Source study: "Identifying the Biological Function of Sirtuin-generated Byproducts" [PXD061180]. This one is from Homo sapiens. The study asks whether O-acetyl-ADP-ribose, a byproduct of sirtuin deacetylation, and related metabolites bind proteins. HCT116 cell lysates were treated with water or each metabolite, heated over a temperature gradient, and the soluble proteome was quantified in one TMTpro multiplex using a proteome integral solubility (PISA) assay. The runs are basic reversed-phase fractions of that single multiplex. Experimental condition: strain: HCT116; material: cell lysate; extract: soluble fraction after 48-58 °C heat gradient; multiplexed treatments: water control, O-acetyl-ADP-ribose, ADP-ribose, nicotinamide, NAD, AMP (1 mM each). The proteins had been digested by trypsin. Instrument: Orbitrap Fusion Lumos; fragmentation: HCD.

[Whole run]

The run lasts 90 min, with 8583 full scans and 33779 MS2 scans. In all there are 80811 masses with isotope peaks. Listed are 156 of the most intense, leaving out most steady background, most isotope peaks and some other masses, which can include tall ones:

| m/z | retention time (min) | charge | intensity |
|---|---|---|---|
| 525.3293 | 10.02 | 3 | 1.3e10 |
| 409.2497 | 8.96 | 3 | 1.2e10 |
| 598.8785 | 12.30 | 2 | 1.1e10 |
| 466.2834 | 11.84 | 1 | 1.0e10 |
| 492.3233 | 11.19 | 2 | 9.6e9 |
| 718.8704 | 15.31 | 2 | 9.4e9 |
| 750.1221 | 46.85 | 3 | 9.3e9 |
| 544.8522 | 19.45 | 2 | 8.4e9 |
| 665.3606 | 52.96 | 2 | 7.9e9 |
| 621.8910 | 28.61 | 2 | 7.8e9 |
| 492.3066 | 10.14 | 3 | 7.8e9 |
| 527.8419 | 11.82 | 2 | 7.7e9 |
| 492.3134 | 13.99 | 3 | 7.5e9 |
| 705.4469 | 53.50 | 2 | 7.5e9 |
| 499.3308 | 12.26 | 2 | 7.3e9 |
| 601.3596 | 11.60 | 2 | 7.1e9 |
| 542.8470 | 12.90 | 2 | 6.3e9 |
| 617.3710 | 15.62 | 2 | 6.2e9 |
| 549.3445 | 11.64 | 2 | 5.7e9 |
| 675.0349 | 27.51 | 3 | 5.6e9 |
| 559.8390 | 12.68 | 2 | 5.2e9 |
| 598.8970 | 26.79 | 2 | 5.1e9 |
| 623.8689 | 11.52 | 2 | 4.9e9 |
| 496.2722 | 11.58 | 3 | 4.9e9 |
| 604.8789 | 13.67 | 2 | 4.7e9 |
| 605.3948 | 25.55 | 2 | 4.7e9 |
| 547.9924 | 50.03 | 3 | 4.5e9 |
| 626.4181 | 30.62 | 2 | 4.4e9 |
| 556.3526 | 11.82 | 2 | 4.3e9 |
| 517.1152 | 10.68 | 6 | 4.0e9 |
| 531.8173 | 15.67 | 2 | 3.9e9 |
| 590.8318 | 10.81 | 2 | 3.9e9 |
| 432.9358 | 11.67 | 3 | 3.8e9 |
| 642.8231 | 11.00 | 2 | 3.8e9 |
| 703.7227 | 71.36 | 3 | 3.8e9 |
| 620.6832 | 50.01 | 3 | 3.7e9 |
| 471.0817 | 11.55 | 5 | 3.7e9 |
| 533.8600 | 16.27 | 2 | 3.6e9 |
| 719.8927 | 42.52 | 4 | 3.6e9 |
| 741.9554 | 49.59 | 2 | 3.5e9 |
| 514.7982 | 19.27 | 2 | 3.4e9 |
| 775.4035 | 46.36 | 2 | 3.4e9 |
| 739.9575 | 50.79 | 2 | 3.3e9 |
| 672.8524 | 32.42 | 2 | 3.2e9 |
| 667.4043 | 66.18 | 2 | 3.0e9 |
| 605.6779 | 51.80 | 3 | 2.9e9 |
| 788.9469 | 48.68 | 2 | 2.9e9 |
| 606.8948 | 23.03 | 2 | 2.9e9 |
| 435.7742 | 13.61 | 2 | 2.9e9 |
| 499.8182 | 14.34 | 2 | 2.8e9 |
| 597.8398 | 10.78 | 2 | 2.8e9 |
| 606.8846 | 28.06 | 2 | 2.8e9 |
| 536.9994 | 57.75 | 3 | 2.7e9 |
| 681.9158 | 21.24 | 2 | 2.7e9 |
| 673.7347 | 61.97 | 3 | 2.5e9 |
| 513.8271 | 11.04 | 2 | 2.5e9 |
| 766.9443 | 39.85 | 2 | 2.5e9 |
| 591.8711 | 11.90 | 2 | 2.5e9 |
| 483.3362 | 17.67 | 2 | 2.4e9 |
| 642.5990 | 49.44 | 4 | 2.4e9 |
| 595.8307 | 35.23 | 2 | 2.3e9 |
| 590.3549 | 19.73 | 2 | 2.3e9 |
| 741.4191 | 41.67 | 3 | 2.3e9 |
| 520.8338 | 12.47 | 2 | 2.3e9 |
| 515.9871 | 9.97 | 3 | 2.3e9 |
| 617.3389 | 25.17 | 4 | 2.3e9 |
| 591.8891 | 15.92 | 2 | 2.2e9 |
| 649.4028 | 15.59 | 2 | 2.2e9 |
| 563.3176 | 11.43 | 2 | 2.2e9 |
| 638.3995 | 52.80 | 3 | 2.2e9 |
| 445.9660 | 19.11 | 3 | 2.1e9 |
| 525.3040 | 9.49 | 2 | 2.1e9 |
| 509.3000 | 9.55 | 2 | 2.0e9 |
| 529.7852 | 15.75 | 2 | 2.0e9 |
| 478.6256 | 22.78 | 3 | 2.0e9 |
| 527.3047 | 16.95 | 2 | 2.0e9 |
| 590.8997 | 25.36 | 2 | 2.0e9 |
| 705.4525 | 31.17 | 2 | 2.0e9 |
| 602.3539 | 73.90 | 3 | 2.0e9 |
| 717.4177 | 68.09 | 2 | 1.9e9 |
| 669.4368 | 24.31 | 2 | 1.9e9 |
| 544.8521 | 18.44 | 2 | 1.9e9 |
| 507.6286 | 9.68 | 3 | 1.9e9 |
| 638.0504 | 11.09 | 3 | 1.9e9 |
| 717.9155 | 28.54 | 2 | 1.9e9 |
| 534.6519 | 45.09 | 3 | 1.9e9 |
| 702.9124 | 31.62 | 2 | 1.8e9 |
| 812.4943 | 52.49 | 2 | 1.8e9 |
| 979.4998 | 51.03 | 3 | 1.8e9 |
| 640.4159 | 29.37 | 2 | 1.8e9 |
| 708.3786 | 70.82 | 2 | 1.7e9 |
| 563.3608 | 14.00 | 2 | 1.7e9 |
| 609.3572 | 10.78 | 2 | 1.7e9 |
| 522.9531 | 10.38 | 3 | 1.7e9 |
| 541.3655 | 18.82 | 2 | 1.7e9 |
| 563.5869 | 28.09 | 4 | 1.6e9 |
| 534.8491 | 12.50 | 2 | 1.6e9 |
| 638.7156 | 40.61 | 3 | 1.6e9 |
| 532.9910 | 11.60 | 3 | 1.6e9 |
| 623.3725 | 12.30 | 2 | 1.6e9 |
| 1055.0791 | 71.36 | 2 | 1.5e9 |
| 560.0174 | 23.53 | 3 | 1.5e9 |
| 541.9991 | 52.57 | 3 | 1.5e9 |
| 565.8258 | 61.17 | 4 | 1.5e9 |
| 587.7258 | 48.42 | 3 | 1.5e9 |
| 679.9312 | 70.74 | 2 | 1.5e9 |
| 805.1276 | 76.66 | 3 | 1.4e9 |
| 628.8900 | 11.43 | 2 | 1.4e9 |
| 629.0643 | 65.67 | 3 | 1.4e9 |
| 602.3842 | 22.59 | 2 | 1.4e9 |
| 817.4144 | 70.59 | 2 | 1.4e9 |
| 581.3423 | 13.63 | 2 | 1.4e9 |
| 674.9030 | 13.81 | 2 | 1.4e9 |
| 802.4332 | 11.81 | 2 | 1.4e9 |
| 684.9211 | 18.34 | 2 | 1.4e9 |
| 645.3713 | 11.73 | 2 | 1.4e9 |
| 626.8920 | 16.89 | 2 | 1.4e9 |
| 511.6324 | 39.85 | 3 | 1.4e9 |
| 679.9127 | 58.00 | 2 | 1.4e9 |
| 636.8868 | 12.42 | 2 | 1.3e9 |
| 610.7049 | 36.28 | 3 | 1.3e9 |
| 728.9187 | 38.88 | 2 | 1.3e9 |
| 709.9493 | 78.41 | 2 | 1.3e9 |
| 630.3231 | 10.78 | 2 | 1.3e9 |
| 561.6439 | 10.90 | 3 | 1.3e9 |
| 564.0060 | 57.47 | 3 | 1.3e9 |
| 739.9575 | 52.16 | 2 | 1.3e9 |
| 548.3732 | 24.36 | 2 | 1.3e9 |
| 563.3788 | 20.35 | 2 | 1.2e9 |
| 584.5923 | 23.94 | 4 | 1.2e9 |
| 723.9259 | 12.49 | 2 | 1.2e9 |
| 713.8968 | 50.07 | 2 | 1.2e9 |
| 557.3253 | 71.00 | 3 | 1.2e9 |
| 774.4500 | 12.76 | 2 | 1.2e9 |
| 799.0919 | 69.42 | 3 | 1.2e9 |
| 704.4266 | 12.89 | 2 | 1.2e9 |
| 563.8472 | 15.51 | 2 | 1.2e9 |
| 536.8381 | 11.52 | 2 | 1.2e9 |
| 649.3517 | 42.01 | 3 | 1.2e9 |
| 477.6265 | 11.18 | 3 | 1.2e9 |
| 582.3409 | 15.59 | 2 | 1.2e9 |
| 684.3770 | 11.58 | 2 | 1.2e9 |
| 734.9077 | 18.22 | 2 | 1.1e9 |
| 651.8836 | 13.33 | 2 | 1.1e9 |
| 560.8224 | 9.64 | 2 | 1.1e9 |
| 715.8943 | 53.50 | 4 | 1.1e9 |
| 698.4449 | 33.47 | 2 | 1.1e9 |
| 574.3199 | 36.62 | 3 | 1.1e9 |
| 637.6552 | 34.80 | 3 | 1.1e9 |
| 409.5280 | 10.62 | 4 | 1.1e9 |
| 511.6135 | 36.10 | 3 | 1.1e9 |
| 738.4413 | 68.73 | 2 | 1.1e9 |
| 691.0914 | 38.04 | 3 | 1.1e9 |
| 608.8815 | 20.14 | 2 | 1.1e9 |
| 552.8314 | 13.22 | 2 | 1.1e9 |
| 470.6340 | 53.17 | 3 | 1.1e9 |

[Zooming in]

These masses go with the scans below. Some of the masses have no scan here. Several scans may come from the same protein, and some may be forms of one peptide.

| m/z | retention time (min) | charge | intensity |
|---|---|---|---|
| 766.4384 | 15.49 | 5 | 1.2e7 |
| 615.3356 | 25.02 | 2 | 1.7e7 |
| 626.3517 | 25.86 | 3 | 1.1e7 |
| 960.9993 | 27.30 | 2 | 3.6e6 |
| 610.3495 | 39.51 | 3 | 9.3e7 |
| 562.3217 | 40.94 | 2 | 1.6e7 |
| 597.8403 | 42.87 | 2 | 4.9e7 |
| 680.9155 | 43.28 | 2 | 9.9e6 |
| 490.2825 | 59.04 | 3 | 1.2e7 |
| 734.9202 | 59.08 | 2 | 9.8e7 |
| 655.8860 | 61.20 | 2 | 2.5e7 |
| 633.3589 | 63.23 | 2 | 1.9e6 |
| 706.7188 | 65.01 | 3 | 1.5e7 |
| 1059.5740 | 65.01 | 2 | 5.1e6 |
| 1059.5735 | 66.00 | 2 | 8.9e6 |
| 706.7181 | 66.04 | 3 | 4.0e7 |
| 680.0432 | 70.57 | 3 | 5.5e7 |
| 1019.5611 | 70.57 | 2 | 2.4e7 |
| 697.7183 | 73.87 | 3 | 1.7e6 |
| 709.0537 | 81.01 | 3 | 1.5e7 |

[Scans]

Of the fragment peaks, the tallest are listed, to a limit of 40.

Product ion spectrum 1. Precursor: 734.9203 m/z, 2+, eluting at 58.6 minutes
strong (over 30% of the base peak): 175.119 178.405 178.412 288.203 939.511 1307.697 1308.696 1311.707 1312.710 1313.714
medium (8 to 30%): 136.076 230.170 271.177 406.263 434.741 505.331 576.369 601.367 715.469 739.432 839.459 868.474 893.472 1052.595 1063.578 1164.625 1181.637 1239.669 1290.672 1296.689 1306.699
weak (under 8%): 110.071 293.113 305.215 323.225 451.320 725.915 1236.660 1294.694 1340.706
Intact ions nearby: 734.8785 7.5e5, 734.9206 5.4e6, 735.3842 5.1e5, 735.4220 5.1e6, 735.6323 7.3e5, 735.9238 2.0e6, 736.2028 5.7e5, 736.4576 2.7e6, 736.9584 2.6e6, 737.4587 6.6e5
Match: (+304.21)-TGIYEALELR
Reliability: 99%
Protein: Alpha-enolase (ENO1, P06733) (or a close relative)
Peak identities: 175.119: y1 +R | 288.203: y2 +L | 601.367: y5 +ALE | 893.472: y7 +YE | 1063.578: y9 +GI | 406.263: b1 +(+304.21)-T | 576.369: b3 +GI | 739.432: b4 +Y | 868.474: b5 +E | 939.511: b6 +A | 1052.595: b7 +L | 1181.637: b8 +E | 271.177: y2-NH3 | 725.915: parent-H2O++ | 136.076: immonium Y | 305.215: intact tag

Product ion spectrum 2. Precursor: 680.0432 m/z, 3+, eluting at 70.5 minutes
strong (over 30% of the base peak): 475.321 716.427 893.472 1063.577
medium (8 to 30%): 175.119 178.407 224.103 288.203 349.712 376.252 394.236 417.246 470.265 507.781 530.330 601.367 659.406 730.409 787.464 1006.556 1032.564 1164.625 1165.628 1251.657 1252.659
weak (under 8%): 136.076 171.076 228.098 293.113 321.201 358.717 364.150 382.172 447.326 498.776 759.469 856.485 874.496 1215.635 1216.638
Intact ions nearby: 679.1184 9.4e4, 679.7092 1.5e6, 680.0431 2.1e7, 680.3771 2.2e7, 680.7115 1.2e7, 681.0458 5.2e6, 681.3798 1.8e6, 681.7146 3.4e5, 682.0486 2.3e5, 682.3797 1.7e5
Relative to scan 1, the neutral mass is about 569.28 Da heavier. Shared peaks include that scan's y1, y2, y5, y7 and y9.
Match: (+304.21)-AVPSGASTGIYEALELR
Reliability: 99%
Protein: Alpha-enolase (ENO1, P06733) (or a close relative)
Peak identities: 175.119: y1 +R | 288.203: y2 +L | 417.246: y3 +E | 530.330: y4 +L | 601.367: y5 +A | 730.409: y6 +E | 893.472: y7 +Y | 1006.556: y8 +I | 1063.577: y9 +G | 1164.625: y10 +T | 1251.657: y11 +S | 376.252: b1 +(+304.21)-A | 475.321: b2 +V | 659.406: b4 +PS | 716.427: b5 +G | 787.464: b6 +A | 874.496: b7 +S | 1032.564: b9 +TG | 856.485: b7-H2O | 447.326: a2 | 759.469: a6 | 293.113: internal YE | 364.150: internal YEA | 136.076: immonium Y | 1165.628: y10 iso1 | 1252.659: y11 iso1

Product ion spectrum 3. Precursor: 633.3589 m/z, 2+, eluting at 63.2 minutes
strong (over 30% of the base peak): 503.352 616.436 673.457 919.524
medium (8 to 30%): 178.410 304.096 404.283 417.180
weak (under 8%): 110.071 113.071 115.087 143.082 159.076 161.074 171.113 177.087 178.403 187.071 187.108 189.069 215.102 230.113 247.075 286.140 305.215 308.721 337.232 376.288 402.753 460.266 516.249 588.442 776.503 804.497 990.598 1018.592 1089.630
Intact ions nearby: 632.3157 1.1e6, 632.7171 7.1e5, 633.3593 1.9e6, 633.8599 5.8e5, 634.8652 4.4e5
Match: (+304.21)-VVIGMDVAAS
Reliability: 99%
Protein: Alpha-enolase (ENO1, P06733) (or a close relative)
Peak identities: 177.087: y2 +AS | 404.283: b1 +(+304.21)-V | 503.352: b2 +V | 616.436: b3 +I | 673.457: b4 +G | 804.497: b5 +M | 919.524: b6 +D | 1018.592: b7 +V | 1089.630: b8 +A | 159.076: y2-H2O | 230.113: y3-H2O | 376.288: a1 | 588.442: a3 | 776.503: a5 | 990.598: a7 | 115.087: internal AA-CO | 143.082: internal AA | 161.074: internal GM-CO | 171.113: internal IG | 187.108: internal DV-CO | 189.069: internal GM | 215.102: internal DV | 247.075: internal MD | 286.140: internal DVA | 304.096: internal GMD | 417.180: internal IGMD | 305.215: intact tag

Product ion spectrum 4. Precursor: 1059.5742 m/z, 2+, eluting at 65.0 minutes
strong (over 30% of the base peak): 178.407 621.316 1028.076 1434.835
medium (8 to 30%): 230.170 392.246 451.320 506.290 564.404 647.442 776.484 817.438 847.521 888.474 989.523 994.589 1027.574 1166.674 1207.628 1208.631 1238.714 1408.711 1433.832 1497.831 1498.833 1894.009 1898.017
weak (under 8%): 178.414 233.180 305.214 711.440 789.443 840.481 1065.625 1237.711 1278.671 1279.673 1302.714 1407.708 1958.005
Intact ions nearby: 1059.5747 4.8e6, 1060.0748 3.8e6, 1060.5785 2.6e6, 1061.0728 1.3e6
Match: (+304.21)-SNDPVATAFAEM(+15.99)LK(+304.21)
Reliability: 99%
Protein: Tropomodulin-3 (TMOD3, Q9NYL9)
Peak identities: 451.320: y1 +K(+304.21) | 564.404: y2 +L | 711.440: y3 +M(+15.99) | 840.481: y4 +E | 1497.831: y11 | 392.246: b1 +(+304.21)-S | 506.290: b2 +N | 621.316: b3 +D | 817.438: b5 +PV | 888.474: b6 +A | 989.523: b7 +T | 1207.628: b9 +AF | 1278.671: b10 +A | 1407.708: b11 +E | 647.442: y3-CH4SO | 776.484: y4-CH4SO | 847.521: y5-CH4SO | 994.589: y6-CH4SO | 1065.625: y7-CH4SO | 1166.674: y8-CH4SO | 1237.711: y9-CH4SO | 1433.832: y11-CH4SO | 789.443: a5 | 1027.574: parent-CH4SO++ | 305.214: intact tag | 1208.631: b9 iso1 | 1238.714: y9-CH4SO iso1 | 1279.673: b10 iso1 | 1408.711: b11 iso1

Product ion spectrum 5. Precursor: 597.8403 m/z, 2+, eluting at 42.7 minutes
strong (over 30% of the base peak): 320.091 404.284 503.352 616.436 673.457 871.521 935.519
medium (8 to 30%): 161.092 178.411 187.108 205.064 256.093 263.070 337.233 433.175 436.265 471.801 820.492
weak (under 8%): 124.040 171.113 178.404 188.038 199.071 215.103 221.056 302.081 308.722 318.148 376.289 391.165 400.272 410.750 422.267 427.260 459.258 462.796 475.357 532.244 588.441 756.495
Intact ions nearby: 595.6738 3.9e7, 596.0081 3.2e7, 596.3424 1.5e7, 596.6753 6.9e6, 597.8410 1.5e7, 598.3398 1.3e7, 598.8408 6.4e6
Relative to scan 3, the neutral mass is about 71.04 Da lighter. The peaks in common include scan 3's b1, b2, b3 and b4.
Match: (+304.21)-VVIGM(+15.99)DVAA
Reliability: 99%
Protein: Alpha-enolase (ENO1, P06733) (or a close relative)
Peak identities: 161.092: y2 +AA | 404.284: b1 +(+304.21)-V | 503.352: b2 +V | 616.436: b3 +I | 673.457: b4 +G | 820.492: b5 +M(+15.99) | 935.519: b6 +D | 756.495: b5-CH4SO | 871.521: b6-CH4SO | 376.289: a1 | 475.357: a2 | 588.441: a3 | 171.113: internal IG | 187.108: internal DV-CO | 205.064: internal GM(+15.99) | 215.103: internal DV | 263.070: internal M(+15.99)D | 318.148: internal IGM(+15.99) | 320.091: internal GM(+15.99)D | 433.175: internal IGM(+15.99)D

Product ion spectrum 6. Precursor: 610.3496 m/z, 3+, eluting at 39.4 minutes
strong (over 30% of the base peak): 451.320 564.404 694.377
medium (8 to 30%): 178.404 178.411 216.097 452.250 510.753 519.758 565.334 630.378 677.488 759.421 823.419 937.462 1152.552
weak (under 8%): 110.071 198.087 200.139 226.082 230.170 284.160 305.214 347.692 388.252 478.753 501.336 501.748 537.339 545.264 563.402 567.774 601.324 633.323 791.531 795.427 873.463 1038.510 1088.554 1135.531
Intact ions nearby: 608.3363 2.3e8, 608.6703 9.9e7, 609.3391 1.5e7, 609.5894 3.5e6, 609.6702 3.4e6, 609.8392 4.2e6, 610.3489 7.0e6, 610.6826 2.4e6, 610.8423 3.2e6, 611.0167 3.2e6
Match: (+304.21)-M(+15.99)LEENTNILK(+304.21)
Reliability: 99%
Protein: Tropomodulin-3 (TMOD3, Q9NYL9)
Peak identities: 451.320: y1 +K(+304.21) | 564.404: y2 +L | 677.488: y3 +I | 791.531: y4 +N | 452.250: b1 +(+304.21)-M(+15.99) | 565.334: b2 +L | 694.377: b3 +E | 823.419: b4 +E | 937.462: b5 +N | 1038.510: b6 +T | 1152.552: b7 +N | 501.336: b2-CH4SO | 630.378: b3-CH4SO | 759.421: b4-CH4SO | 873.463: b5-CH4SO | 1088.554: b7-CH4SO | 1135.531: b7-NH3 | 537.339: a2 | 795.427: a4 | 198.087: internal NT-H2O | 216.097: internal NT | 305.214: intact tag

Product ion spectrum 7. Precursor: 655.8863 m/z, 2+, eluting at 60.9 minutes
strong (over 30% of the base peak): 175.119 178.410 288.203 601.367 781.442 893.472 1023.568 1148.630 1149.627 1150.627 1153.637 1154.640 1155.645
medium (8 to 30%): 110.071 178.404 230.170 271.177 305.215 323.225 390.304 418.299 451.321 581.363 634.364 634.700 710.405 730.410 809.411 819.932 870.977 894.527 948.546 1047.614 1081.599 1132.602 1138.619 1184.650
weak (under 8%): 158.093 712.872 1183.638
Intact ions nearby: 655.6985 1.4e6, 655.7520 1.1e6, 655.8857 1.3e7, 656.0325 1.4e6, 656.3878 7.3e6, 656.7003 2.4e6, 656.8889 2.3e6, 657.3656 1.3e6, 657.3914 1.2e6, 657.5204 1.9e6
Compared with scan 1, this peptide measures about 158.07 Da lighter. Shared peaks include that scan's y1, y2, y5 and y7. Shifted by that mass: scan 1's b3 to 418.299 (b1 here), b4 to 581.363 (b2 here), b5 to 710.405 (b3 here), b6 to 781.442 (b4 here), b7 to 894.527 (b5 here).
Match: (+304.21)-IYEALELR
Reliability: 99%
Protein: Alpha-enolase (ENO1, P06733) (or a close relative)
Peak identities: 175.119: y1 +R | 288.203: y2 +L | 601.367: y5 +ALE | 730.410: y6 +E | 893.472: y7 +Y | 418.299: b1 +(+304.21)-I | 581.363: b2 +Y | 710.405: b3 +E | 781.442: b4 +A | 894.527: b5 +L | 1023.568: b6 +E | 158.093: y1-NH3 | 271.177: y2-NH3 | 390.304: a1 | 305.215: intact tag

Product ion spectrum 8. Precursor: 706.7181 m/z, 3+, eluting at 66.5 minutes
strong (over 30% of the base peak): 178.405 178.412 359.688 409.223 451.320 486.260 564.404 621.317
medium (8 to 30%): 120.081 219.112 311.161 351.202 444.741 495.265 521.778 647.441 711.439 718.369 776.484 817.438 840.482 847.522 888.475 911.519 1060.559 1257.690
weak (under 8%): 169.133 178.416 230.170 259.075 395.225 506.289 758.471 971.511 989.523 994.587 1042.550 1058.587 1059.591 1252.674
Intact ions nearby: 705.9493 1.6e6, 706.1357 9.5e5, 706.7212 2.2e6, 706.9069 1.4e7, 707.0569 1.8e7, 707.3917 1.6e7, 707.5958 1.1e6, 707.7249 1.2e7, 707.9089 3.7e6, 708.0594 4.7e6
Same neutral mass as scan 4, at another charge, but 2 min later. Shared peaks include scan 4's b3, b5, b6, b7, y1, y2, y3 and y4.
Match: (+304.21)-SNDPVATAFAEM(+15.99)LK(+304.21)
Reliability: 99%
Protein: Tropomodulin-3 (TMOD3, Q9NYL9)
Peak identities: 451.320: y1 +K(+304.21) | 564.404: y2 +L | 711.439: y3 +M(+15.99) | 840.482: y4 +E | 911.519: y5 +A | 1058.587: y6 +F | 506.289: b2 +(+304.21)-SN | 621.317: b3 +D | 718.369: b4 +P | 817.438: b5 +V | 888.475: b6 +A | 989.523: b7 +T | 1060.559: b8 +A | 647.441: y3-CH4SO | 776.484: y4-CH4SO | 847.522: y5-CH4SO | 994.587: y6-CH4SO | 971.511: b7-H2O | 1042.550: b8-H2O | 219.112: internal AF | 120.081: immonium F | 1059.591: y6 iso1

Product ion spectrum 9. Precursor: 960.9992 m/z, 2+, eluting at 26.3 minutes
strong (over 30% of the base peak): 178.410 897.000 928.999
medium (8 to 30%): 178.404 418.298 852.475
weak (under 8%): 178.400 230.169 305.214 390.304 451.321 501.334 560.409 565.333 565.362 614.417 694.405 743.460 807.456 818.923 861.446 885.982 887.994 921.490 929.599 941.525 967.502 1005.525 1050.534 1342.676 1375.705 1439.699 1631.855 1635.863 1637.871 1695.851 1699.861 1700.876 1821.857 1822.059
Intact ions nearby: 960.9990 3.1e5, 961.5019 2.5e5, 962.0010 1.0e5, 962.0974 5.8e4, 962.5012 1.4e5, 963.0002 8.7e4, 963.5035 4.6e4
Match: (+304.21)-LM(+15.99)IEM(+15.99)DGTENK(+304.21)
Reliability: 90%
Protein: Alpha-enolase (ENO1, P06733)
Peak identities: 451.321: y1 +K(+304.21) | 565.362: y2 +N | 694.405: y3 +E | 852.475: y5 +GT | 967.502: y6 +D | 418.298: b1 +(+304.21)-L | 565.333: b2 +M(+15.99) | 807.456: b4 +IE | 1050.534: y7-CH4SO | 1439.699: y10-CH4SO | 501.334: b2-CH4SO | 614.417: b3-CH4SO | 743.460: b4-CH4SO | 1005.525: b6-CH4SO | 390.304: a1 | 928.999: parent-CH4SO++ | 305.214: intact tag

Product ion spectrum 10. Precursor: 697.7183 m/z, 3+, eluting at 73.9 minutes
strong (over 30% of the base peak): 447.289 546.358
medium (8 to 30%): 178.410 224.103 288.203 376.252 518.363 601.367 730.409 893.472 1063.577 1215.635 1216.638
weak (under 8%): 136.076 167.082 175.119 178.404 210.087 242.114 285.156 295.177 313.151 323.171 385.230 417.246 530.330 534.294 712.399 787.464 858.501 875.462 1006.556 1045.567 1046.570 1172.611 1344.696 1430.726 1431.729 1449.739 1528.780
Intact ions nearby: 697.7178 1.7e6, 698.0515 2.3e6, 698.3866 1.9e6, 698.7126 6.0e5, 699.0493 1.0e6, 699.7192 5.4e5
Relative to scan 2, the neutral mass is about 53.03 Da heavier. Shared peaks include that scan's y2, y3, y4, y5, y6, y7, y8 and y9.
Match: (+304.21)-AAVPSGAST(-18.01)GIYEALELR
Reliability: 60%
Other possibilities: (+304.21)-AAVPSGAS(-18.01)TGIYEALELR 30%
The site of the modification is ambiguous.
Protein: Alpha-enolase (ENO1, P06733) (or a close relative)
Peak identities (first sequence): 175.119: y1 +R | 288.203: y2 +L | 417.246: y3 +E | 530.330: y4 +L | 601.367: y5 +A | 730.409: y6 +E | 893.472: y7 +Y | 1006.556: y8 +I | 1063.577: y9 +G | 376.252: b1 +(+304.21)-A | 447.289: b2 +A | 546.358: b3 +V | 787.464: b6 +PSG | 858.501: b7 +A | 712.399: y6-H2O | 875.462: y7-H2O | 1045.567: y9-H2O | 1215.635: y11-H2O | 1430.726: y14-H2O | 518.363: a3 | 224.103: internal PSG-H2O | 242.114: internal PSG | 313.151: internal PSGA | 136.076: immonium Y | 1046.570: y9-H2O iso1 | 1216.638: y11-H2O iso1 | 1431.729: y14-H2O iso1

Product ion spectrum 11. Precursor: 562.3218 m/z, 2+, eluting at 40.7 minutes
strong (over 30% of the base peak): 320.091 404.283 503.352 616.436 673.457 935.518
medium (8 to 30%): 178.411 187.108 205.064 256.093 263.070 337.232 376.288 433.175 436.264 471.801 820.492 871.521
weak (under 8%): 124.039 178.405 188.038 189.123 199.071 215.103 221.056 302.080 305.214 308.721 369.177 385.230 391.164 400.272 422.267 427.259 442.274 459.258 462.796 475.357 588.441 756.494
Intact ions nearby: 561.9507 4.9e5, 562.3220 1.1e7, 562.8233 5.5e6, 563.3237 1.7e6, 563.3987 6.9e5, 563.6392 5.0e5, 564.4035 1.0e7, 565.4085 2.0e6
Against scan 5, the neutral mass is about 71.04 Da lighter. Shared peaks include scan 5's b1, b2, b3, b4, b5 and b6.
Match: (+304.21)-VVIGM(+15.99)DVA
Reliability: 99%
Protein: Alpha-enolase (ENO1, P06733) (or a close relative)
Peak identities: 189.123: y2 +VA | 404.283: b1 +(+304.21)-V | 503.352: b2 +V | 616.436: b3 +I | 673.457: b4 +G | 820.492: b5 +M(+15.99) | 935.518: b6 +D | 433.175: y4-H2O | 756.494: b5-CH4SO | 871.521: b6-CH4SO | 376.288: a1 | 475.357: a2 | 588.441: a3 | 187.108: internal DV-CO | 205.064: internal GM(+15.99) | 215.103: internal DV | 263.070: internal M(+15.99)D | 320.091: internal GM(+15.99)D | 305.214: intact tag

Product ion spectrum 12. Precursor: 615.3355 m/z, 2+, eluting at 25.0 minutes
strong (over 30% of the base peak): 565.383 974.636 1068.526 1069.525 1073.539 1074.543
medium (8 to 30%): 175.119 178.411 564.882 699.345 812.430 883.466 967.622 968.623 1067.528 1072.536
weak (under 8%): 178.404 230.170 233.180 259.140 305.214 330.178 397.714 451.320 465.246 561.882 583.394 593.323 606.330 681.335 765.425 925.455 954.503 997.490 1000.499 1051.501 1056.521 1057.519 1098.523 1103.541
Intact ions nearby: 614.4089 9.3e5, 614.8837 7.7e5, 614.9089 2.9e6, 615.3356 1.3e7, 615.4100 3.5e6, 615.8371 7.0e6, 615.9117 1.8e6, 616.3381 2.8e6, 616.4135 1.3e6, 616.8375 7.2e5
Match: (+304.21)-C(+57.02)FSLAATR
Reliability: 90%
Protein: Tropomodulin-3 (TMOD3, Q9NYL9)
Peak identities: 175.119: y1 +R | 765.425: y7 | 465.246: b1 +(+304.21)-C(+57.02) | 699.345: b3 +FS | 812.430: b4 +L | 883.466: b5 +A | 954.503: b6 +A | 259.140: y2-NH3 | 330.178: y3-NH3 | 681.335: b3-H2O | 606.330: parent-H2O++ | 305.214: intact tag

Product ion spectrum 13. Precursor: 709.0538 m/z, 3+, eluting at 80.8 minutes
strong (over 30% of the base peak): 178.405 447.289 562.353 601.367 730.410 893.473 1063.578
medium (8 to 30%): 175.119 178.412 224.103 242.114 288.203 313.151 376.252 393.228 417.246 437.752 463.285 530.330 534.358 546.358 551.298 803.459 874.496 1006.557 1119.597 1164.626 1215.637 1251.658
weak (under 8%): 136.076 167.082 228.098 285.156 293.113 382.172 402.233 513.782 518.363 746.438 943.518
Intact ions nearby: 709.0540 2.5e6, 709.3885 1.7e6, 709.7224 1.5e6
Compared with scan 2, the neutral mass is about 87.03 Da heavier. The peaks in common include that scan's y4, y5, y6, y7, y8, y9, y10 and y11. Shifted by that mass: that scan's b4 to 746.438 (b5 here), b5 to 803.459 (b6 here), b6 to 874.496 (b7 here), b9 to 1119.597 (b10 here).
Match: (+304.21)-AAVP(+15.99)SGASTGIYEALELR
Reliability: 60%
Protein: Alpha-enolase (ENO1, P06733) (or a close relative), if the peptide is right
Peak identities: 175.119: y1 +R | 288.203: y2 +L | 417.246: y3 +E | 530.330: y4 +L | 601.367: y5 +A | 730.410: y6 +E | 893.473: y7 +Y | 1006.557: y8 +I | 1063.578: y9 +G | 1164.626: y10 +T | 1251.658: y11 +S | 376.252: b1 +(+304.21)-A | 447.289: b2 +A | 546.358: b3 +V | 746.438: b5 +P(+15.99)S | 803.459: b6 +G | 874.496: b7 +A | 1119.597: b10 +STG | 943.518: b8-H2O | 518.363: a3 | 293.113: internal YE | 136.076: immonium Y

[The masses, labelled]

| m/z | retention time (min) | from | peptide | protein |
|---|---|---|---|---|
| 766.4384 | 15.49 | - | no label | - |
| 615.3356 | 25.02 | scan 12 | (+304.21)-C(+57.02)FSLAATR | TMOD3 |
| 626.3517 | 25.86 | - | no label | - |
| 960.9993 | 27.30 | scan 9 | (+304.21)-LM(+15.99)IEM(+15.99)DGTENK(+304.21) | ENO1 |
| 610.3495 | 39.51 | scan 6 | (+304.21)-M(+15.99)LEENTNILK(+304.21) | TMOD3 |
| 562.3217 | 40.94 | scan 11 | (+304.21)-VVIGM(+15.99)DVA | ENO1 (or a close relative) |
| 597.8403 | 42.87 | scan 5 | (+304.21)-VVIGM(+15.99)DVAA | ENO1 (or a close relative) |
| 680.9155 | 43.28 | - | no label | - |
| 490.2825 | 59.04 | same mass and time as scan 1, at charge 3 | (+304.21)-TGIYEALELR | ENO1 (or a close relative) |
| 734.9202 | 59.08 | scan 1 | (+304.21)-TGIYEALELR | ENO1 (or a close relative) |
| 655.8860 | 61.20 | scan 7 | (+304.21)-IYEALELR | ENO1 (or a close relative) |
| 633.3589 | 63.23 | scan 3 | (+304.21)-VVIGMDVAAS | ENO1 (or a close relative) |
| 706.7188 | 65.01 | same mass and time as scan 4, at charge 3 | (+304.21)-SNDPVATAFAEM(+15.99)LK(+304.21) | TMOD3 |
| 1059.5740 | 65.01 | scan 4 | (+304.21)-SNDPVATAFAEM(+15.99)LK(+304.21) | TMOD3 |
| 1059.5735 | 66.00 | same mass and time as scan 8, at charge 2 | (+304.21)-SNDPVATAFAEM(+15.99)LK(+304.21) | TMOD3 |
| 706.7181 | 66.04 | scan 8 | (+304.21)-SNDPVATAFAEM(+15.99)LK(+304.21) | TMOD3 |
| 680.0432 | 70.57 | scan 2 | (+304.21)-AVPSGASTGIYEALELR | ENO1 (or a close relative) |
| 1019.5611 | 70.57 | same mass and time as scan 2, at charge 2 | (+304.21)-AVPSGASTGIYEALELR | ENO1 (or a close relative) |
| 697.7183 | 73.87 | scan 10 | (+304.21)-AAVPSGAST(-18.01)GIYEALELR (site uncertain) | ENO1 (or a close relative) |
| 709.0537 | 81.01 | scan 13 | (+304.21)-AAVP(+15.99)SGASTGIYEALELR (uncertain) | ENO1 (or a close relative), if the peptide is right |

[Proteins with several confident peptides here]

- Scans 1, 2, 3, 5, 7, 9, 10 and 11: 8 peptides of Alpha-enolase (ENO1, P06733). These scans cover residues 33-50, 93-103 and 240-249 of its 434 residues. 7 of the peptides could also come from a close relative. Scan 13 may belong here too.
- Scans 4, 6, 8 and 12: 3 peptides of Tropomodulin-3 (TMOD3, Q9NYL9). These scans cover residues 231-252 and 308-317 of its 352 residues.